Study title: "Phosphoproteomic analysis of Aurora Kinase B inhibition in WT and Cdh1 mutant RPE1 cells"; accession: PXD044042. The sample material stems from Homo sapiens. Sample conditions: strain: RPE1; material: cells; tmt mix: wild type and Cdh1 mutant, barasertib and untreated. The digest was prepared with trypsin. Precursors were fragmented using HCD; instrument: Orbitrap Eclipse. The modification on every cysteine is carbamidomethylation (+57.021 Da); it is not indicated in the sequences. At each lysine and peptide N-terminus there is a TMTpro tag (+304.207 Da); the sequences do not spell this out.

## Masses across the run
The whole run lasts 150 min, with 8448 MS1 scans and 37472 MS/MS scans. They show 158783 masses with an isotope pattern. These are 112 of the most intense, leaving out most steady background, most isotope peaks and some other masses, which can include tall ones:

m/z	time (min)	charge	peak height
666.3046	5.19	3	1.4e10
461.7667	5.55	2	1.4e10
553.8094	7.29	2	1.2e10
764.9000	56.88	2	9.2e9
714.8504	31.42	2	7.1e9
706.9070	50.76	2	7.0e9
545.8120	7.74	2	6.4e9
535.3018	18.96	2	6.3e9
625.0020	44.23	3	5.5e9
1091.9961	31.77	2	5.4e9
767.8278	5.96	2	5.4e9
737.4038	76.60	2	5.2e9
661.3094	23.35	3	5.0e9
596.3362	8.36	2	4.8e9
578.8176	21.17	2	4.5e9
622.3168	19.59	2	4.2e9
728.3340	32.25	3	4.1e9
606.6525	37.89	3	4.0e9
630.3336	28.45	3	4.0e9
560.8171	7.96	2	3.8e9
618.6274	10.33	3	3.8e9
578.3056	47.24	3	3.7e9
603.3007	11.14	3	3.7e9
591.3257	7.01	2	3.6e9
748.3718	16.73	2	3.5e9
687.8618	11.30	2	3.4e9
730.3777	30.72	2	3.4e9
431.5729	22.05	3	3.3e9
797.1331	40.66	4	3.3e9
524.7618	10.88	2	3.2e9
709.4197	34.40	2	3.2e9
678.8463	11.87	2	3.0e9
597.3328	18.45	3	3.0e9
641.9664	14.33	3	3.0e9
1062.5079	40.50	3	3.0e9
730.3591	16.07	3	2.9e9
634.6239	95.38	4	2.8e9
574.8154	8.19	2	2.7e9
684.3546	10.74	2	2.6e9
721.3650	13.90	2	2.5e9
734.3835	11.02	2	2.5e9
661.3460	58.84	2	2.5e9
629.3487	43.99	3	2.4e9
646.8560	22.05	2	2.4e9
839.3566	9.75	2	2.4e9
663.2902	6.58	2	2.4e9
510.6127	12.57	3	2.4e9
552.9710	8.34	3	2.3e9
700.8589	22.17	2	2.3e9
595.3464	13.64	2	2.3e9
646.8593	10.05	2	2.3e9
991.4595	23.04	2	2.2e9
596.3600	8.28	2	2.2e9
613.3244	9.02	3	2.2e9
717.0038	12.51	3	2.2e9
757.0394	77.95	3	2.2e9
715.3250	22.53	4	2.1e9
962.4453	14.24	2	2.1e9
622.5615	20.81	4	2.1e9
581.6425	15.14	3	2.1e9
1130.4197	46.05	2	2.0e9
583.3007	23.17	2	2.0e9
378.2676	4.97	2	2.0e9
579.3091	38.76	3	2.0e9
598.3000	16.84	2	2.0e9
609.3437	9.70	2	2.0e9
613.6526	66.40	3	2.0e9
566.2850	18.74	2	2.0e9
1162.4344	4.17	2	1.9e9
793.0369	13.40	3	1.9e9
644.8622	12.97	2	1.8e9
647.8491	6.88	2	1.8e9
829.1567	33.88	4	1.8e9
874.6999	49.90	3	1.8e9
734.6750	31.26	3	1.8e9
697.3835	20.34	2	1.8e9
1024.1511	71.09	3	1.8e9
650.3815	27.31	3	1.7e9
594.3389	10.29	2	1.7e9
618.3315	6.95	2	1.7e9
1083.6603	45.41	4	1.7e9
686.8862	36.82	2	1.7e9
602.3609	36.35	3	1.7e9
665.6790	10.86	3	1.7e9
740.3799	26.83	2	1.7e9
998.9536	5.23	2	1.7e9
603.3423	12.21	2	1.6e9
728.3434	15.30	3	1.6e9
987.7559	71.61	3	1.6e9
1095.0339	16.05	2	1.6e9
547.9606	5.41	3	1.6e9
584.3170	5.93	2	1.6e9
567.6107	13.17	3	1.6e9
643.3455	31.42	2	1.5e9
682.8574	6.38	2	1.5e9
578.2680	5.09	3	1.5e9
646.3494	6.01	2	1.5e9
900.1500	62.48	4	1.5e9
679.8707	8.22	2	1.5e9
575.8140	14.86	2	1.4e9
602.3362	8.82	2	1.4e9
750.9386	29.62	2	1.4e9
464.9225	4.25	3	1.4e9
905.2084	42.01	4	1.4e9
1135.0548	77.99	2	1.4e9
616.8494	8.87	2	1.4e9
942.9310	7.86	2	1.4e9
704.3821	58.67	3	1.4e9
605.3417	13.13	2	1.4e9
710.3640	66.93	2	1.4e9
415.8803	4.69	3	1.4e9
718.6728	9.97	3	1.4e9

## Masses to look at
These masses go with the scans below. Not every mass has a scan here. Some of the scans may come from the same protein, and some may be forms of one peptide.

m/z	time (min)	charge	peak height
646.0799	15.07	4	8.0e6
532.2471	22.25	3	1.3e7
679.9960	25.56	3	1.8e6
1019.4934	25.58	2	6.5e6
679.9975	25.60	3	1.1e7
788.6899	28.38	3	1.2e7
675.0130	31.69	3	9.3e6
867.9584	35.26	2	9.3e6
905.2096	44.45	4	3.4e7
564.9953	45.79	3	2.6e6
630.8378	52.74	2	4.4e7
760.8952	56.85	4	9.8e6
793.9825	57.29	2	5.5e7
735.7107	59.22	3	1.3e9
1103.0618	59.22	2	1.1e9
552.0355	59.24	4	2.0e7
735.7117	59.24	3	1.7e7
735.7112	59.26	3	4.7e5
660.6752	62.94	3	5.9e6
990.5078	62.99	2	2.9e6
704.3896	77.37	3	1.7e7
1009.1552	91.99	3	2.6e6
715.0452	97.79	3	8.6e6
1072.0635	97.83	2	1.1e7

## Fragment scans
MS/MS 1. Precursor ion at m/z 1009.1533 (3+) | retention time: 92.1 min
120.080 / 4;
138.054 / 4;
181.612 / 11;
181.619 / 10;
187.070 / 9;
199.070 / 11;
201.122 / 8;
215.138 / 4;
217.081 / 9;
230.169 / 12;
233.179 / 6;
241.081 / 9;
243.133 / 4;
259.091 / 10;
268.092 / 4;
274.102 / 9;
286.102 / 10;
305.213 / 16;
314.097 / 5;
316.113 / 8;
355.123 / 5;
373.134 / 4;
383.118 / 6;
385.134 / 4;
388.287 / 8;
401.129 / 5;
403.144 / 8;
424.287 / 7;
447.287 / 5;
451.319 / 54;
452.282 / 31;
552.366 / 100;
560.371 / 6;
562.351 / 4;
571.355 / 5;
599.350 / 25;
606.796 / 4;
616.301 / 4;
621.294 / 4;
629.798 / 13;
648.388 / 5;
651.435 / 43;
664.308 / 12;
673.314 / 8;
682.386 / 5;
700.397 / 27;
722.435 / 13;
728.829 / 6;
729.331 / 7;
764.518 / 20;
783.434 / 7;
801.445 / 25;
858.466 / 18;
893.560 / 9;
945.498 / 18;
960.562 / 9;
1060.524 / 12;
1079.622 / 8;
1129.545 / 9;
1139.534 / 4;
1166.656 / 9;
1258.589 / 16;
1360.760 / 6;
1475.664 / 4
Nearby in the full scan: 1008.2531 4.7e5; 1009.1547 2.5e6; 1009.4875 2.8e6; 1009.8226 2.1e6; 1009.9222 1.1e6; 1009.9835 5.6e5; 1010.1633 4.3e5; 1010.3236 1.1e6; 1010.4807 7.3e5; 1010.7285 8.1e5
Annotation: imm F (120.080) | internal-GE (187.070) | internal-ES-H2O (199.070) | internal-SL (201.122) | internal-EL-CO (215.138) | internal-ES (217.081) | internal-EE-H2O (241.081) | internal-EL (243.133) | internal-EE (259.091) | internal-SGE (274.102) | cleaved tag (305.213) | internal-GEE (316.113) | internal-SGEE (403.144) | a1 (424.287) | y5²⁺ (447.287) | y1 (451.319) | b1 (452.282) | y2 (552.366) | a2 (571.355) | b2 (599.350) | y3 (651.435) | b3-H2O (682.386) | b3 (700.397) | y4 (764.518) | b4-H2O (783.434) | b4 (801.445) | b5 (858.466) | y5 (893.560) | b6 (945.498) | b7 (1060.524) | y7 (1079.622) | b8-H3PO4 (1129.545) | y8 (1166.656) | b9-H3PO4 (1258.589)
Ranking:
* FFTTGSDS[Phospho]ESESSLSGEELVTK: good
Protein: Eukaryotic translation initiation factor 3 subunit C-like protein (EIF3CL, B5ME19) (or a close relative)

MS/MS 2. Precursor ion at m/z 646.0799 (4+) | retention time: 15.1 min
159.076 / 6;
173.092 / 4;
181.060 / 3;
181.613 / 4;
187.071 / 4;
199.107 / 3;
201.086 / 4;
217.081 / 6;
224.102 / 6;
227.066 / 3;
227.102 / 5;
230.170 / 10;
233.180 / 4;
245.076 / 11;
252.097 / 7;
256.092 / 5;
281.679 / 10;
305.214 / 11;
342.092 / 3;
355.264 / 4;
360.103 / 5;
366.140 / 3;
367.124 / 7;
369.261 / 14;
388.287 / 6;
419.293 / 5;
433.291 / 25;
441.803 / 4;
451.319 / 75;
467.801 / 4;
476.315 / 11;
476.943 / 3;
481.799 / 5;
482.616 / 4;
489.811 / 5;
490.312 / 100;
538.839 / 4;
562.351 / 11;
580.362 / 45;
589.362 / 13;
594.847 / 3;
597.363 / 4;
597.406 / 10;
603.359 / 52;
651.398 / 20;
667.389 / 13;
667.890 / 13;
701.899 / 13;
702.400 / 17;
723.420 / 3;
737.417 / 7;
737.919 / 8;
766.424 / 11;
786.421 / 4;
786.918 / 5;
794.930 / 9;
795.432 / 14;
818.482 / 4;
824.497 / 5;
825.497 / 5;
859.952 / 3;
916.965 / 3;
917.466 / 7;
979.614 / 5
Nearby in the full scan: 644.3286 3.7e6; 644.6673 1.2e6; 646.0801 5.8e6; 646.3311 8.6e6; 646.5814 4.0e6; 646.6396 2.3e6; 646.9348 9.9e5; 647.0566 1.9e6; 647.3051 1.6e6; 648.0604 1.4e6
Annotation: internal-AD-CO (159.076) | internal-AE-CO (173.092) | internal-AD (187.071) | internal-PE-CO (199.107) | internal-AE (201.086) | internal-DE-CO (217.081) | internal-DE-H2O (227.066) | internal-PE (227.102) | internal-DE (245.076) | y2-H2O²⁺ (281.679) | cleaved tag (305.214) | internal-DED-H2O (342.092) | internal-DED (360.103) | b1²⁺ (369.261) | b2²⁺ (433.291) | y1 (451.319) | b3-NH3²⁺ (481.799) | b3²⁺ (490.312) | b4²⁺ (538.839) | y2-H2O (562.351) | y2 (580.362) | b5-NH3²⁺ (594.847) | b5²⁺ (603.359) | y3 (651.398) | b6²⁺ (667.389) | b6²⁺ 13C (667.890) | b7-H3PO4²⁺ (701.899) | b7-H3PO4²⁺ 13C (702.400) | b8-H3PO4²⁺ (737.417) | b8-H3PO4²⁺ 13C (737.919) | y4 (766.424) | b9-H3PO4²⁺ (794.930) | b9-H3PO4²⁺ 13C (795.432) | b11-H3PO4²⁺ (916.965) | b11-H3PO4²⁺ 13C (917.466) | b3 (979.614)
Ranking:
* KQNPEQS[Phospho]ADEDAEK: firm
Protein: Eukaryotic translation initiation factor 3 subunit C-like protein (EIF3CL, B5ME19) (or a close relative)

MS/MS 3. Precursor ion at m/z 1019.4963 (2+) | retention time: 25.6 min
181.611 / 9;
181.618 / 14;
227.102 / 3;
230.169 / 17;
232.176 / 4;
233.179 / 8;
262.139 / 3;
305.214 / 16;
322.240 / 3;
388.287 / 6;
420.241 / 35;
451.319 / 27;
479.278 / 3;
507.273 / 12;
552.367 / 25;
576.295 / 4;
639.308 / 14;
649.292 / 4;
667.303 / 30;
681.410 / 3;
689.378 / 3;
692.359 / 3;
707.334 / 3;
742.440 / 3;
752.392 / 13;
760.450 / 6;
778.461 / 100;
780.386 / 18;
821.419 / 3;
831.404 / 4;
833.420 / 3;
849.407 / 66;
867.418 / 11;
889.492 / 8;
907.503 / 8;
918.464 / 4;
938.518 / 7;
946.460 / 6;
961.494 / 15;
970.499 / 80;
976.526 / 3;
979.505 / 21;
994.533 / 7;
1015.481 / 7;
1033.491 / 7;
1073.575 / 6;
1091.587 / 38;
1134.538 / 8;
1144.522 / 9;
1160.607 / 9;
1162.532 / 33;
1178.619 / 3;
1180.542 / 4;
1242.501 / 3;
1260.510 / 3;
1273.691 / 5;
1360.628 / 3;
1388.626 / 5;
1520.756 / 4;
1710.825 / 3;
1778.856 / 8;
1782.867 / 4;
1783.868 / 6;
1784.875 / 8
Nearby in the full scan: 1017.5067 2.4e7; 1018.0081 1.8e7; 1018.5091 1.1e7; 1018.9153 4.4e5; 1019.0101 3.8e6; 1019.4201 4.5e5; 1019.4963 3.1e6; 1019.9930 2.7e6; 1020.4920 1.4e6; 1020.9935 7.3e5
Annotation: internal-EP (227.102) | cleaved tag (305.214) | b1 (420.241) | y1 (451.319) | a2 (479.278) | b2 (507.273) | y2 (552.367) | a3 (639.308) | b3-H2O (649.292) | b3 (667.303) | y3 (681.410) | a4 (752.392) | y4-H2O (760.450) | y4 (778.461) | b4 (780.386) | b5-H3PO4 (849.407) | y5-H2O (889.492) | y5 (907.503) | b6-H3PO4 (946.460) | parent-H3PO4²⁺ (970.499) | y6-H2O (976.526) | y6 (994.533) | b7-H3PO4 (1033.491) | y7-H2O (1073.575) | y7 (1091.587) | y8-H3PO4 (1160.607) | b8-H3PO4 (1162.532) | b8-H2O (1242.501) | b8 (1260.510) | y9-H3PO4 (1273.691) | b10-H3PO4 (1388.626) | y11-H3PO4 (1520.756)
Ranking:
* DSCIS[Phospho]PSEPETK: good
Protein: E3 ubiquitin-protein ligase DTX3L (DTX3L, Q8TDB6)

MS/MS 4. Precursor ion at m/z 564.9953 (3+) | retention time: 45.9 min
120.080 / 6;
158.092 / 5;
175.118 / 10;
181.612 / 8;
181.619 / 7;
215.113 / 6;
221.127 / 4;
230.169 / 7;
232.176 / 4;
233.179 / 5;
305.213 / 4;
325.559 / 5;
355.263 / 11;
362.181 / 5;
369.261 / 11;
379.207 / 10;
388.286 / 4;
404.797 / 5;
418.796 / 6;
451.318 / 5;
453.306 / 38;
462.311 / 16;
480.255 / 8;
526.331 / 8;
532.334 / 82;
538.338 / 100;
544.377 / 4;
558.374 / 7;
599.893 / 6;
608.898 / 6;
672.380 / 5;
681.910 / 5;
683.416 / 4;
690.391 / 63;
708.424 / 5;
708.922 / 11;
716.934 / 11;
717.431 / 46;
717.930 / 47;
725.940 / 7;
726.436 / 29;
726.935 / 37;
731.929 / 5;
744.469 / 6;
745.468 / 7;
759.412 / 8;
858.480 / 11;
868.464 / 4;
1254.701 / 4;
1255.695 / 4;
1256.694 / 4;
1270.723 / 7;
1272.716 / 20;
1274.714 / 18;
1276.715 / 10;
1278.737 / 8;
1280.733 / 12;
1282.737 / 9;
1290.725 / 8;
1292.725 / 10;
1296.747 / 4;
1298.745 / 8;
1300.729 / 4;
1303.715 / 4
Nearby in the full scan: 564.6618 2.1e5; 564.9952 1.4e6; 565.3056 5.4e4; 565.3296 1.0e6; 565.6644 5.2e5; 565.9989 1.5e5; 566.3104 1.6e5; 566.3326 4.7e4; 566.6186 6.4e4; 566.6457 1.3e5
Annotation: imm F (120.080) | y1-NH3 (158.092) | y1 (175.118) | y2-NH3 (215.113) | cleaved tag (305.213) | y3-NH3 (362.181) | b1²⁺ (369.261) | y3 (379.207) | b2²⁺ (418.796) | b3-H3PO4²⁺ (453.306) | y4 (480.255) | parent-H3PO4³⁺ (532.334) | b5-H3PO4²⁺ (558.374) | b6-H3PO4²⁺ (608.898) | y6-H2O (672.380) | y6 (690.391) | y7-H3PO4 (759.412) | y8-H3PO4 (858.480) | b6-H2O (1296.747)
Ranking:
* KVS[Phospho]PLTFGR: firm
Protein: Caveolae-associated protein 2 (CAVIN2, O95810)

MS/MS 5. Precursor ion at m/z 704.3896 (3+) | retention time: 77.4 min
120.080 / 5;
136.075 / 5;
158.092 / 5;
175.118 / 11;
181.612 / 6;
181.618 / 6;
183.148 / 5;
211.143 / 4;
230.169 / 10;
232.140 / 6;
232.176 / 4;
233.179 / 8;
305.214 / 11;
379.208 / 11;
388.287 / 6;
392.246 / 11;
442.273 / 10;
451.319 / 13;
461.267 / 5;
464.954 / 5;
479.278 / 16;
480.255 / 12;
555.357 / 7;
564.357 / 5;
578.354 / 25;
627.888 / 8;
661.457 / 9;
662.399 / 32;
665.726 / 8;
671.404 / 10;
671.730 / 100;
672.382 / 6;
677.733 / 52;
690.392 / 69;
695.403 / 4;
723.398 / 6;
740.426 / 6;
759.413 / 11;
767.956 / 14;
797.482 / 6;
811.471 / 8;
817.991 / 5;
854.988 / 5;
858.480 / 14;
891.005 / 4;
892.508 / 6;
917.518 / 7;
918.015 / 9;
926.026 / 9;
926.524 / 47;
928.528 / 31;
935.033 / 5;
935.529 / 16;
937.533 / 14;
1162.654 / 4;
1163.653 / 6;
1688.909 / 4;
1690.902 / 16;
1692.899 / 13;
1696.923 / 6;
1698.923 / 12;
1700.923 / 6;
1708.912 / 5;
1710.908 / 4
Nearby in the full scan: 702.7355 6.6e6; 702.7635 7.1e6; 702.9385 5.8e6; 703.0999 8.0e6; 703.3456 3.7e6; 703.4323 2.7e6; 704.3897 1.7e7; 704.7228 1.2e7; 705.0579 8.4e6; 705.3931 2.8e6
Relative to scan 4, this peptide measures about 418.18 Da heavier. Shared peaks include that scan's y1, y3, y4 and y6. Shifted by that mass, divided by the ion's charge: that scan's b1²⁺ to 578.354 (b5²⁺ here), b2²⁺ to 627.888 (b6²⁺ here).
Annotation: imm F (120.080) | y1-NH3 (158.092) | y1 (175.118) | internal-PL-CO (183.148) | internal-PL (211.143) | y2 (232.140) | cleaved tag (305.214) | y3 (379.208) | b1 (392.246) | b2-H2O (461.267) | b2 (479.278) | y4 (480.255) | b5²⁺ (578.354) | b6²⁺ (627.888) | b7-H3PO4²⁺ (662.399) | parent-H3PO4³⁺ (671.730) | y6-H2O (672.382) | y6 (690.392) | a4 (695.403) | b4 (723.398) | y7-H3PO4 (759.413) | y11-H3PO4²⁺ (767.956) | y12-H3PO4²⁺ (811.471) | b10-H3PO4²⁺ (817.991) | y8-H3PO4 (858.480)
Ranking:
* SSPFKVS[Phospho]PLTFGR: firm
Protein: Caveolae-associated protein 2 (CAVIN2, O95810)

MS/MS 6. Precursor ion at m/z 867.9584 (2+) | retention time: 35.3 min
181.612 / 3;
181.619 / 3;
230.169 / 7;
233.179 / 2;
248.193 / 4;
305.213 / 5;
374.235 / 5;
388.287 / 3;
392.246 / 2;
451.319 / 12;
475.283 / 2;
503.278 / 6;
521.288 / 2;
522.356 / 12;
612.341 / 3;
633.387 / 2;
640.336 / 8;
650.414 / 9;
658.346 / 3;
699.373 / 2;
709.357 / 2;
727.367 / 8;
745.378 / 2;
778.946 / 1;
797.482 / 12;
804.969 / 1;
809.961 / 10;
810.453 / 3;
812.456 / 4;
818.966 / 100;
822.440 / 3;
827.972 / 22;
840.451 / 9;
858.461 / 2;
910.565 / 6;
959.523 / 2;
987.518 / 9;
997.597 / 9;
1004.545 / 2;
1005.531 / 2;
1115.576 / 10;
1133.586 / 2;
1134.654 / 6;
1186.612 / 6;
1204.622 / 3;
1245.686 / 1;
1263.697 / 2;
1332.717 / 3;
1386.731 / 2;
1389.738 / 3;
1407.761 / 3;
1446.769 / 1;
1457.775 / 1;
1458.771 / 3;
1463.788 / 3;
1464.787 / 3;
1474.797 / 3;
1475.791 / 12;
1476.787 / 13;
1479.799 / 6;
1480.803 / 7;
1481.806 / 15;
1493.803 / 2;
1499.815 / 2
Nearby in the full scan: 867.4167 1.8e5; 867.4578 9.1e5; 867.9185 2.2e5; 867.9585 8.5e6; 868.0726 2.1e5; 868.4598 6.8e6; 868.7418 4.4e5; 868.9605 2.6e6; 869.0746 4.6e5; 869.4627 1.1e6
Annotation: cleaved tag (305.213) | y1 (451.319) | b2-H3PO4 (503.278) | y2 (522.356) | y3-NH3 (633.387) | b3-H3PO4 (640.336) | y3 (650.414) | b4-H3PO4 (727.367) | y4 (797.482) | parent-H3PO4²⁺ (818.966) | b5-H3PO4 (840.451) | y5 (910.565) | b6-H3PO4 (987.518) | y6 (997.597) | b7-H3PO4 (1115.576) | y7 (1134.654) | b8-H3PO4 (1186.612) | y8-H2O (1245.686) | y8 (1263.697)
Ranking:
* S[Phospho]EHSLFQAK: good
* SEHS[Phospho]LFQAK: speculative
Protein: Neuron navigator 1 (NAV1, Q8NEY1)

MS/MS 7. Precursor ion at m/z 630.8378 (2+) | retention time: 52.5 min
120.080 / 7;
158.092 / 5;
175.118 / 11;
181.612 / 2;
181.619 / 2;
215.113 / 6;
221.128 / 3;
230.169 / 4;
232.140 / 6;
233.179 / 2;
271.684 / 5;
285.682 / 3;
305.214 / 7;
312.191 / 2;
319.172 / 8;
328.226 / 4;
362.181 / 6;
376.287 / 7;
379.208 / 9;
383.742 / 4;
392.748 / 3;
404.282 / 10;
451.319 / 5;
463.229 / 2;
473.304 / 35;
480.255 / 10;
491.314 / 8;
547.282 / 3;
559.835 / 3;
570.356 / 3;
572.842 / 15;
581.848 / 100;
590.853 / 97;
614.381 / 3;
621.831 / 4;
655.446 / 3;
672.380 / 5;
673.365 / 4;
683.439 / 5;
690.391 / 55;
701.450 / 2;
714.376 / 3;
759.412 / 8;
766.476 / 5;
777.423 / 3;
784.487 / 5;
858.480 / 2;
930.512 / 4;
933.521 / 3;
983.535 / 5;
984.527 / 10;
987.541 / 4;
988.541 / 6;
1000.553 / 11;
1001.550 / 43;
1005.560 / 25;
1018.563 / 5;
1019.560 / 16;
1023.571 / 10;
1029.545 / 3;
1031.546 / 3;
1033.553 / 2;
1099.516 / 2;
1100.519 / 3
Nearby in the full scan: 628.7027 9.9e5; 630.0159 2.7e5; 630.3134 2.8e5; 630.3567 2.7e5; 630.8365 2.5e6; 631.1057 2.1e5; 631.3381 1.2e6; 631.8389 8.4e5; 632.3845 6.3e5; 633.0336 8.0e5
Compared with scan 4, the neutral mass is about 432.30 Da lighter. The peaks in common include that scan's y1, y3, y4 and y6.
Annotation: imm F (120.080) | y1-NH3 (158.092) | y1 (175.118) | y2-NH3 (215.113) | y2 (232.140) | cleaved tag (305.214) | internal-PLT (312.191) | y3-NH3 (362.181) | a1 (376.287) | y3 (379.208) | b1 (404.282) | y4-NH3 (463.229) | b2-H3PO4 (473.304) | y4 (480.255) | b3-H3PO4 (570.356) | parent-H3PO4²⁺ (581.848) | parent-H2O²⁺ (621.831) | y6-H2O (672.380) | y6-NH3 (673.365) | b4-H3PO4 (683.439) | y6 (690.391) | y7-H3PO4 (759.412) | b5-H3PO4 (784.487)
Ranking:
* VS[Phospho]PLTFGR: firm
Protein: Caveolae-associated protein 2 (CAVIN2, O95810)

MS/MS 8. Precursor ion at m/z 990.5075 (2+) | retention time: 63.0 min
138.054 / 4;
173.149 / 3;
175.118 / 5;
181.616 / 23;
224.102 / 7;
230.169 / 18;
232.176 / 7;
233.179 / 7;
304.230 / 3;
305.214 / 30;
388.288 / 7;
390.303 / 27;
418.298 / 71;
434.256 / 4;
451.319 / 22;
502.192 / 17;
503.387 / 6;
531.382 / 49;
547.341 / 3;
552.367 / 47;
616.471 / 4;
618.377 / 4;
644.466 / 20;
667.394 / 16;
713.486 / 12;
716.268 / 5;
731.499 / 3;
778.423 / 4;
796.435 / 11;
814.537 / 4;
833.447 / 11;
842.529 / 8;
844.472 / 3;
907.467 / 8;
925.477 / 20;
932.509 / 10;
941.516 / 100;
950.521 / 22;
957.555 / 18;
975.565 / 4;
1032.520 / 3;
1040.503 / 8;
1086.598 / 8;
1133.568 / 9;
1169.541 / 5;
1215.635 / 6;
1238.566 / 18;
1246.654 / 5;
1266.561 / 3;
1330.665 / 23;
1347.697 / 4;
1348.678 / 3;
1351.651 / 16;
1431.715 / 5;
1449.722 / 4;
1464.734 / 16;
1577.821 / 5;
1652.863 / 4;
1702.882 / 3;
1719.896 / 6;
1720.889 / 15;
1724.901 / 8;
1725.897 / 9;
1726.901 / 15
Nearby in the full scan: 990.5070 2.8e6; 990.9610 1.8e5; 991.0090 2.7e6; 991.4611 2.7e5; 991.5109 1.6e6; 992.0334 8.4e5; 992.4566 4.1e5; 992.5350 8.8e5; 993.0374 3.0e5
Annotation: cleaved tag (305.214) | a1 (390.303) | b1 (418.298) | y1 (451.319) | a2 (503.387) | b2 (531.382) | y2 (552.367) | a3 (616.471) | b3 (644.466) | y3 (667.394) | b4-H3PO4 (713.486) | y4-H2O (778.423) | y4 (796.435) | b5-H3PO4 (842.529) | y5-H2O (907.467) | y5 (925.477) | parent-H3PO4²⁺ (941.516) | b6-H3PO4 (957.555) | y6 (1040.503) | b7-H3PO4 (1086.598) | y7 (1169.541) | b8-H3PO4 (1215.635) | y8-H3PO4 (1238.566) | b9-H3PO4 (1330.665) | y9-H3PO4 (1351.651) | b10-H3PO4 (1431.715) | y10-H3PO4 (1464.734)
Ranking:
* LLLS[Phospho]EDEEDTK: firm
Protein: Eukaryotic translation initiation factor 3 subunit C-like protein (EIF3CL, B5ME19) (or a close relative)

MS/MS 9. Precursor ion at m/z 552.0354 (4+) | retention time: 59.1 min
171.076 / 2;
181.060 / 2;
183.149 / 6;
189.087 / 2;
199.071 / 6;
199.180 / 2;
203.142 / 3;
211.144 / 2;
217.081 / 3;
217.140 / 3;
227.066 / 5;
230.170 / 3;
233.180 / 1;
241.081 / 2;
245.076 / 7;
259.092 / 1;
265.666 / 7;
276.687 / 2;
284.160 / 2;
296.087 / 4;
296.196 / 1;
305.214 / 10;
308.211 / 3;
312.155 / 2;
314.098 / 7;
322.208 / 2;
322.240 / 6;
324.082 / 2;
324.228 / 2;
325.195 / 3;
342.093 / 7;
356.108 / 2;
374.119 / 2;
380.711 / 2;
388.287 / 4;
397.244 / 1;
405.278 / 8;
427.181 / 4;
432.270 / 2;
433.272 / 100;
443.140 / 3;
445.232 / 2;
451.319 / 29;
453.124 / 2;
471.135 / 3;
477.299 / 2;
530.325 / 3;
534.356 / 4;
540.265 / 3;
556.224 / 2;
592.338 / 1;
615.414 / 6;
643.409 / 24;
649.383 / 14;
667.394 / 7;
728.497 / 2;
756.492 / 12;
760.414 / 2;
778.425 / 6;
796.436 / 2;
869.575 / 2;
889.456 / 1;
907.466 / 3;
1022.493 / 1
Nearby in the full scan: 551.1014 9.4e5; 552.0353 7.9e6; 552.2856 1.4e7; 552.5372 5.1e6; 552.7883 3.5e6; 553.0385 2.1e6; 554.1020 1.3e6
Compared with scan 8, this peptide measures about 225.11 Da heavier. Shared peaks include scan 8's y1, y3 and y4. Moved by the same mass: that scan's b1 to 643.409 (b3 here), b2 to 756.492 (b4 here), b3 to 869.575 (b5 here).
Annotation: internal-PL-CO (183.149) | internal-DT-CO (189.087) | internal-DT-H2O (199.071) | internal-PL (211.144) | internal-DT (217.081) | internal-ED-H2O (227.066) | internal-EE-H2O (241.081) | internal-ED (245.076) | internal-EE (259.092) | y2²⁺ (276.687) | cleaved tag (305.214) | internal-PLL (324.228) | y3-H2O²⁺ (325.195) | internal-EDE-H2O (356.108) | internal-EDE (374.119) | a1 (405.278) | b1 (433.272) | y1 (451.319) | b2 (530.325) | y2-H2O (534.356) | a3 (615.414) | b3 (643.409) | y3-H2O (649.383) | y3 (667.394) | a4 (728.497) | b4 (756.492) | y4-H2O (778.425) | y4 (796.436) | b5 (869.575) | y5-H2O (907.466) | y6-H2O (1022.493)
Ranking:
* QPLLLS[Phospho]EDEEDTK: good
* QPLLLSEDEEDT[Phospho]K: speculative
Protein: Eukaryotic translation initiation factor 3 subunit C-like protein (EIF3CL, B5ME19) (or a close relative)

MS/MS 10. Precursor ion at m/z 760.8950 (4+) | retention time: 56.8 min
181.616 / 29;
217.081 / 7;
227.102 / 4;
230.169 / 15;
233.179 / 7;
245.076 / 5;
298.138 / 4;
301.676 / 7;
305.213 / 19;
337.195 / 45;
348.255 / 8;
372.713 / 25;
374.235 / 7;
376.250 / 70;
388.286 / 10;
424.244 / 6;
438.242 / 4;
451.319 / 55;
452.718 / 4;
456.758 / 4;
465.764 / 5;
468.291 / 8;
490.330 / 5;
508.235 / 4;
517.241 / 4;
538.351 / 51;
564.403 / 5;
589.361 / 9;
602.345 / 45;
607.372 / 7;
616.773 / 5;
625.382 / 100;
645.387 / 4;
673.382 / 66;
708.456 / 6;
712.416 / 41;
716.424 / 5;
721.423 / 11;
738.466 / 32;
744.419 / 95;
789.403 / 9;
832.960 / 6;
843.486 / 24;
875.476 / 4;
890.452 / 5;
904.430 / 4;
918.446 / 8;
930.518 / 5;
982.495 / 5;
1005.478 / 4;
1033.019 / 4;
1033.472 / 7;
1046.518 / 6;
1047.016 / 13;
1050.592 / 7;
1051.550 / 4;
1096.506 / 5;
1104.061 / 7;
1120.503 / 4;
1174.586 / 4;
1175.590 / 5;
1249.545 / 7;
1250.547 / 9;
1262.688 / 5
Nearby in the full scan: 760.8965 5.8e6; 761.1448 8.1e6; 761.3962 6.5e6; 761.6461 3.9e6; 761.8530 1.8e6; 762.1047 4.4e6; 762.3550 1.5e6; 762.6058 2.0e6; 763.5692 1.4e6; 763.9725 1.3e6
Annotation: internal-SE (217.081) | internal-PE (227.102) | internal-ED (245.076) | internal-PEA (298.138) | cleaved tag (305.213) | a1 (348.255) | b1 (376.250) | y1 (451.319) | internal-GK (490.330) | y2 (538.351) | b3 (602.345) | y3-H2O (607.372) | y3 (625.382) | a4 (645.387) | b4 (673.382) | a5 (716.424) | y4 (738.466) | b5 (744.419) | b6 (843.486) | b7 (930.518) | y12-H2O²⁺ (982.495) | b15-H3PO4²⁺ (1046.518) | y13-H2O²⁺ (1047.016) | b9 (1174.586) | y16-H2O²⁺ (1175.590)
Ranking:
* APEAAVSEDGKS[Phospho]DDELLSSK: firm
Protein: Neuron navigator 1 (NAV1, Q8NEY1)

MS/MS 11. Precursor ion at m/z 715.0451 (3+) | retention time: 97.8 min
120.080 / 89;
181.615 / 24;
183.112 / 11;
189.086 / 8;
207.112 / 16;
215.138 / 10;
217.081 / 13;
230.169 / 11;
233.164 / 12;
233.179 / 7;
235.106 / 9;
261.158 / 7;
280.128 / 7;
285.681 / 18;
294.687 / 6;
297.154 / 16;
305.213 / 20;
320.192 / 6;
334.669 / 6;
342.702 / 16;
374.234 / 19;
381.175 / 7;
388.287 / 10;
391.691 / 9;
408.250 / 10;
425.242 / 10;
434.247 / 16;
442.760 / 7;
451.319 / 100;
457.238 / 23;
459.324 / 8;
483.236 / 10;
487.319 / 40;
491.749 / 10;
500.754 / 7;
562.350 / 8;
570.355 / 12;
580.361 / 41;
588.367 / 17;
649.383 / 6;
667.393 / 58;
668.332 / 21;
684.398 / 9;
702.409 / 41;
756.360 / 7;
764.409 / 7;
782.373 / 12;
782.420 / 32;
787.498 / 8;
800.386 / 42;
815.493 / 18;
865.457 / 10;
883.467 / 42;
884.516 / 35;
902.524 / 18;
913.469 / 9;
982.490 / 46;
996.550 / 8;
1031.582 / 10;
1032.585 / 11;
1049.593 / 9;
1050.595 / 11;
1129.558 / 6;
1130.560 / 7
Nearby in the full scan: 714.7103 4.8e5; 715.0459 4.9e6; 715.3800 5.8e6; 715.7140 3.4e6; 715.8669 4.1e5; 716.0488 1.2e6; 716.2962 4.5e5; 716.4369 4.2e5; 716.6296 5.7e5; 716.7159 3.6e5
Annotation: imm F (120.080) | internal-TD-CO (189.086) | internal-SF-CO (207.112) | internal-LT (215.138) | internal-TD (217.081) | internal-FL-CO (233.164) | internal-SF (235.106) | internal-FL (261.158) | cleaved tag (305.213) | y1 (451.319) | b2-H3PO4 (487.319) | y2-H2O (562.350) | y2 (580.361) | b3-H3PO4 (588.367) | y3-H2O (649.383) | y3 (667.393) | b3-H2O (668.332) | b4-H3PO4 (702.409) | y4-H2O (764.409) | b4-H2O (782.373) | y4 (782.420) | b4 (800.386) | b5-H3PO4 (815.493) | y5-H2O (865.457) | y5 (883.467) | b6-H3PO4 (902.524) | b5 (913.469) | b6-H2O (982.490) | y6 (996.550) | b7-H3PO4 (1049.593) | b7-H3PO4 13C (1050.595) | b7-H2O (1129.558) | b7-H2O 13C (1130.560)
Ranking:
* S[Phospho]LTNLSFLTDSEK: firm
Protein: Neuron navigator 1 (NAV1, Q8NEY1)

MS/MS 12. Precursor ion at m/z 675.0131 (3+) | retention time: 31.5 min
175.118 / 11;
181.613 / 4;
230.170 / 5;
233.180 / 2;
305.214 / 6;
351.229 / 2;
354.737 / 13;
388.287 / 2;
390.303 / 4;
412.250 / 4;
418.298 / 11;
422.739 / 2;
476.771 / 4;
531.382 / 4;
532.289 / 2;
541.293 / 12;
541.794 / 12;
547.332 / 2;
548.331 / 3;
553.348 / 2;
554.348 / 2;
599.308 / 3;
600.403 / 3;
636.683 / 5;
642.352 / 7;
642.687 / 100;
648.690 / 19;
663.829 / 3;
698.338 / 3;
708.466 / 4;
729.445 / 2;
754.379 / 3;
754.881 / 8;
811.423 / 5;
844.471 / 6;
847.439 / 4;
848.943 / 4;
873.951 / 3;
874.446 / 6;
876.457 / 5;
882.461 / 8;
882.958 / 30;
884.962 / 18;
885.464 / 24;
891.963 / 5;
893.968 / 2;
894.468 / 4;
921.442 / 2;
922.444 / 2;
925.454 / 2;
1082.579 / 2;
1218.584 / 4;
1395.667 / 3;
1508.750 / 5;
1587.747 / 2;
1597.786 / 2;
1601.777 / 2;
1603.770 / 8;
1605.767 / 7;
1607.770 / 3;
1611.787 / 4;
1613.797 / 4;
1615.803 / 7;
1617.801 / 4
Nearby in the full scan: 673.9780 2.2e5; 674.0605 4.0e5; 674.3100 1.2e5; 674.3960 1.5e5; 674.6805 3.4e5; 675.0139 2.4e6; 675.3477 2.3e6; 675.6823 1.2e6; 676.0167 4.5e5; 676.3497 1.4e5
Annotation: y1 (175.118) | cleaved tag (305.214) | y3²⁺ (354.737) | a1 (390.303) | y4²⁺ (412.250) | b1 (418.298) | y5²⁺ (476.771) | b2 (531.382) | y6-H2O²⁺ (532.289) | y6²⁺ (541.293) | y6²⁺ 13C (541.794) | b3-H3PO4 (600.403) | parent-H3PO4³⁺ (642.352) | y3 (708.466) | b4-H3PO4 (729.445) | y10-H3PO4²⁺ (754.379) | b5-H3PO4 (844.471)
Ranking:
* LLS[Phospho]EDEEDTKR: firm
Protein: Eukaryotic translation initiation factor 3 subunit C-like protein (EIF3CL, B5ME19) (or a close relative)

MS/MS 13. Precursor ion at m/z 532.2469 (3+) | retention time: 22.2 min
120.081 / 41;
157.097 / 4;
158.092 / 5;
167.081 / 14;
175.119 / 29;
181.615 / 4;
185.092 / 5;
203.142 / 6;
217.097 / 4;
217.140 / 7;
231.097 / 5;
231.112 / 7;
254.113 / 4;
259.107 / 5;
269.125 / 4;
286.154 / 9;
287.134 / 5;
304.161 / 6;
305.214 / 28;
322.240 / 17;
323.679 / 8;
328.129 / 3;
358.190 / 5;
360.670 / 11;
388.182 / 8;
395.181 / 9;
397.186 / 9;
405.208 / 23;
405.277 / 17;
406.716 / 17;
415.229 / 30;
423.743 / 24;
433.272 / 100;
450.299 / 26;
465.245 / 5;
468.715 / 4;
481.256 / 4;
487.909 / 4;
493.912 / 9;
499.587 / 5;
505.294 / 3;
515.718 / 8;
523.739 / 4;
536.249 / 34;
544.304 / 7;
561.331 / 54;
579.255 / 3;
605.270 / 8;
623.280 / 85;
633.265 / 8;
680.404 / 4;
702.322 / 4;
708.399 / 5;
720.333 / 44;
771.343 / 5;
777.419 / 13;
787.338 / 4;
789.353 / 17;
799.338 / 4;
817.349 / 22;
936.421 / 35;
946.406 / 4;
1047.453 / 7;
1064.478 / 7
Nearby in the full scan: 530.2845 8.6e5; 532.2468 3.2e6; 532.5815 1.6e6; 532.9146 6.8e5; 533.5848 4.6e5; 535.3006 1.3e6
Annotation: imm F (120.081) | internal-PS-CO (157.097) | y1-NH3 (158.092) | internal-PS-H2O (167.081) | y1 (175.119) | internal-PS (185.092) | internal-TE (231.097) | y2-NH3 (287.134) | y2 (304.161) | cleaved tag (305.214) | y6²⁺ (360.670) | y3-NH3 (388.182) | y7-H3PO4²⁺ (395.181) | y3 (405.208) | a1 (405.277) | b1 (433.272) | y8-H3PO4²⁺ (468.715) | parent-H3PO4³⁺ (499.587) | y4 (536.249) | b2-NH3 (544.304) | b2 (561.331) | y5-H2O (605.270) | y5 (623.280) | a3 (680.404) | y6-H2O (702.322) | b3 (708.399) | y6 (720.333) | b4-H3PO4 (777.419) | y7-H3PO4 (789.353) | y8-H3PO4 (936.421) | y9-H3PO4 (1064.478)
Ranking:
* QQFS[Phospho]PSMTER: firm
Protein: E3 ubiquitin-protein ligase DTX3L (DTX3L, Q8TDB6)

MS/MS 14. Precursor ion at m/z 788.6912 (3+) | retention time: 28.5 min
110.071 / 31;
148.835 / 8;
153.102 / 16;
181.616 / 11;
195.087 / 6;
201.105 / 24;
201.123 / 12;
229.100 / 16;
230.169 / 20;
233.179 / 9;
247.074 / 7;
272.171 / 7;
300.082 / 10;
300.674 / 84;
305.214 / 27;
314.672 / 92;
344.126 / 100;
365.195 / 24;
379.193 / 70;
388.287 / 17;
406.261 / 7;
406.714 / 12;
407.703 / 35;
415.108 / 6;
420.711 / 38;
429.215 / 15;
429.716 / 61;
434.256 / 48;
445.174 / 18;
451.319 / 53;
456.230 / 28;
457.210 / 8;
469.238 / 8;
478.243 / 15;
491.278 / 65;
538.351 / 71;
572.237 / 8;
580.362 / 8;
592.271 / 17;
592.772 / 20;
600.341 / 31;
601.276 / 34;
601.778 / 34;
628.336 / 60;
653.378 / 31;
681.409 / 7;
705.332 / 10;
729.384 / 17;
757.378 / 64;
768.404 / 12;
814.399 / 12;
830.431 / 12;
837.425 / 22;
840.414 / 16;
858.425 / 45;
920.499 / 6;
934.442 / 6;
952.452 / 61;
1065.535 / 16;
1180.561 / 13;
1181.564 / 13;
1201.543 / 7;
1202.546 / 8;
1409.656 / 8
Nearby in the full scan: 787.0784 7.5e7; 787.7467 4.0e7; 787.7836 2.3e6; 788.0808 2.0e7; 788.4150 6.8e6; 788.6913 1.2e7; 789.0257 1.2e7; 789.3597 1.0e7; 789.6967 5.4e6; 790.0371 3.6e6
Annotation: imm H (110.071) | internal-GH (195.087) | internal-PM-CO (201.105) | internal-PM (229.100) | internal-MD (247.074) | cleaved tag (305.214) | b3²⁺ (314.672) | internal-PMD (344.126) | b4²⁺ (379.193) | a1 (406.261) | b5-H2O²⁺ (420.711) | b5²⁺ (429.716) | b1 (434.256) | internal-TPMD (445.174) | y1 (451.319) | internal-PMDI (457.210) | b6-H2O²⁺ (469.238) | b6²⁺ (478.243) | b2 (491.278) | y2 (538.351) | internal-PMDID (572.237) | b8-H2O²⁺ (592.271) | b8-H2O²⁺ 13C (592.772) | a3 (600.341) | b8²⁺ (601.276) | b8²⁺ 13C (601.778) | b3 (628.336) | y3 (653.378) | a4 (729.384) | b4 (757.378) | y4 (768.404) | a5 (830.431) | y5-H3PO4 (837.425) | b5-H2O (840.414) | b5 (858.425) | y6-H3PO4 (952.452) | y7-H3PO4 (1065.535) | y8-H3PO4 (1180.561) | y8-H3PO4 13C (1181.564) | b8 (1201.543) | b8 13C (1202.546)
Ranking:
* EGHETPMDIDS[Phospho]DDSK: firm
Protein: E3 ubiquitin-protein ligase DTX3L (DTX3L, Q8TDB6)

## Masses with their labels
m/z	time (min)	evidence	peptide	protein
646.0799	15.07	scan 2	KQNPEQS[Phospho]ADEDAEK	EIF3CL (or a close relative)
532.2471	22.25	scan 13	QQFS[Phospho]PSMTER	DTX3L
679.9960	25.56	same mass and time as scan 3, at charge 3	DSCIS[Phospho]PSEPETK	DTX3L
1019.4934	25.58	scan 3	DSCIS[Phospho]PSEPETK	DTX3L
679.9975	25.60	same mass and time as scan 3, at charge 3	DSCIS[Phospho]PSEPETK	DTX3L
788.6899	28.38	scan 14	EGHETPMDIDS[Phospho]DDSK	DTX3L
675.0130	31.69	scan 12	LLS[Phospho]EDEEDTKR	EIF3CL (or a close relative)
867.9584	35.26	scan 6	S[Phospho]EHSLFQAK (site uncertain)	NAV1
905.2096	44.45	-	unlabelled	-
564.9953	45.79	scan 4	KVS[Phospho]PLTFGR	CAVIN2
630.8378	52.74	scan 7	VS[Phospho]PLTFGR	CAVIN2
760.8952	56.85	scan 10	APEAAVSEDGKS[Phospho]DDELLSSK	NAV1
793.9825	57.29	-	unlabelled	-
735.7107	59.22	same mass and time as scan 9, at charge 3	QPLLLS[Phospho]EDEEDTK (site uncertain)	EIF3CL (or a close relative)
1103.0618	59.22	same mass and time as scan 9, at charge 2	QPLLLS[Phospho]EDEEDTK (site uncertain)	EIF3CL (or a close relative)
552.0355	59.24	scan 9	QPLLLS[Phospho]EDEEDTK (site uncertain)	EIF3CL (or a close relative)
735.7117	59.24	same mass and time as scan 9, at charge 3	QPLLLS[Phospho]EDEEDTK (site uncertain)	EIF3CL (or a close relative)
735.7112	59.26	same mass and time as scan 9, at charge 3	QPLLLS[Phospho]EDEEDTK (site uncertain)	EIF3CL (or a close relative)
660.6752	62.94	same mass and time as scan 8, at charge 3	LLLS[Phospho]EDEEDTK	EIF3CL (or a close relative)
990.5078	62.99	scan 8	LLLS[Phospho]EDEEDTK	EIF3CL (or a close relative)
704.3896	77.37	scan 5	SSPFKVS[Phospho]PLTFGR	CAVIN2
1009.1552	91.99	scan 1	FFTTGSDS[Phospho]ESESSLSGEELVTK	EIF3CL (or a close relative)
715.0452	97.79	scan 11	S[Phospho]LTNLSFLTDSEK	NAV1
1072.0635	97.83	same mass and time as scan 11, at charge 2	S[Phospho]LTNLSFLTDSEK	NAV1

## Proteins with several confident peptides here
- Scans 1, 2, 8, 9 and 12: 5 peptides of Eukaryotic translation initiation factor 3 subunit C-like protein (EIF3CL, B5ME19). These scans cover residues 4-25, 34-47 and 160-173 of its 914 residues. Each could also come from a close relative.
- Scans 3, 13 and 14: 3 peptides of E3 ubiquitin-protein ligase DTX3L (DTX3L, Q8TDB6). These scans cover residues 199-208, 217-228 and 522-536 of its 740 residues.
- Scans 4, 5 and 7: 3 peptides of Caveolae-associated protein 2 (CAVIN2, O95810). These scans cover residues 287-299 of its 425 residues.
- Scans 6, 10 and 11: 3 peptides of Neuron navigator 1 (NAV1, Q8NEY1). These scans cover residues 90-102, 142-150 and 188-207 of its 1877 residues.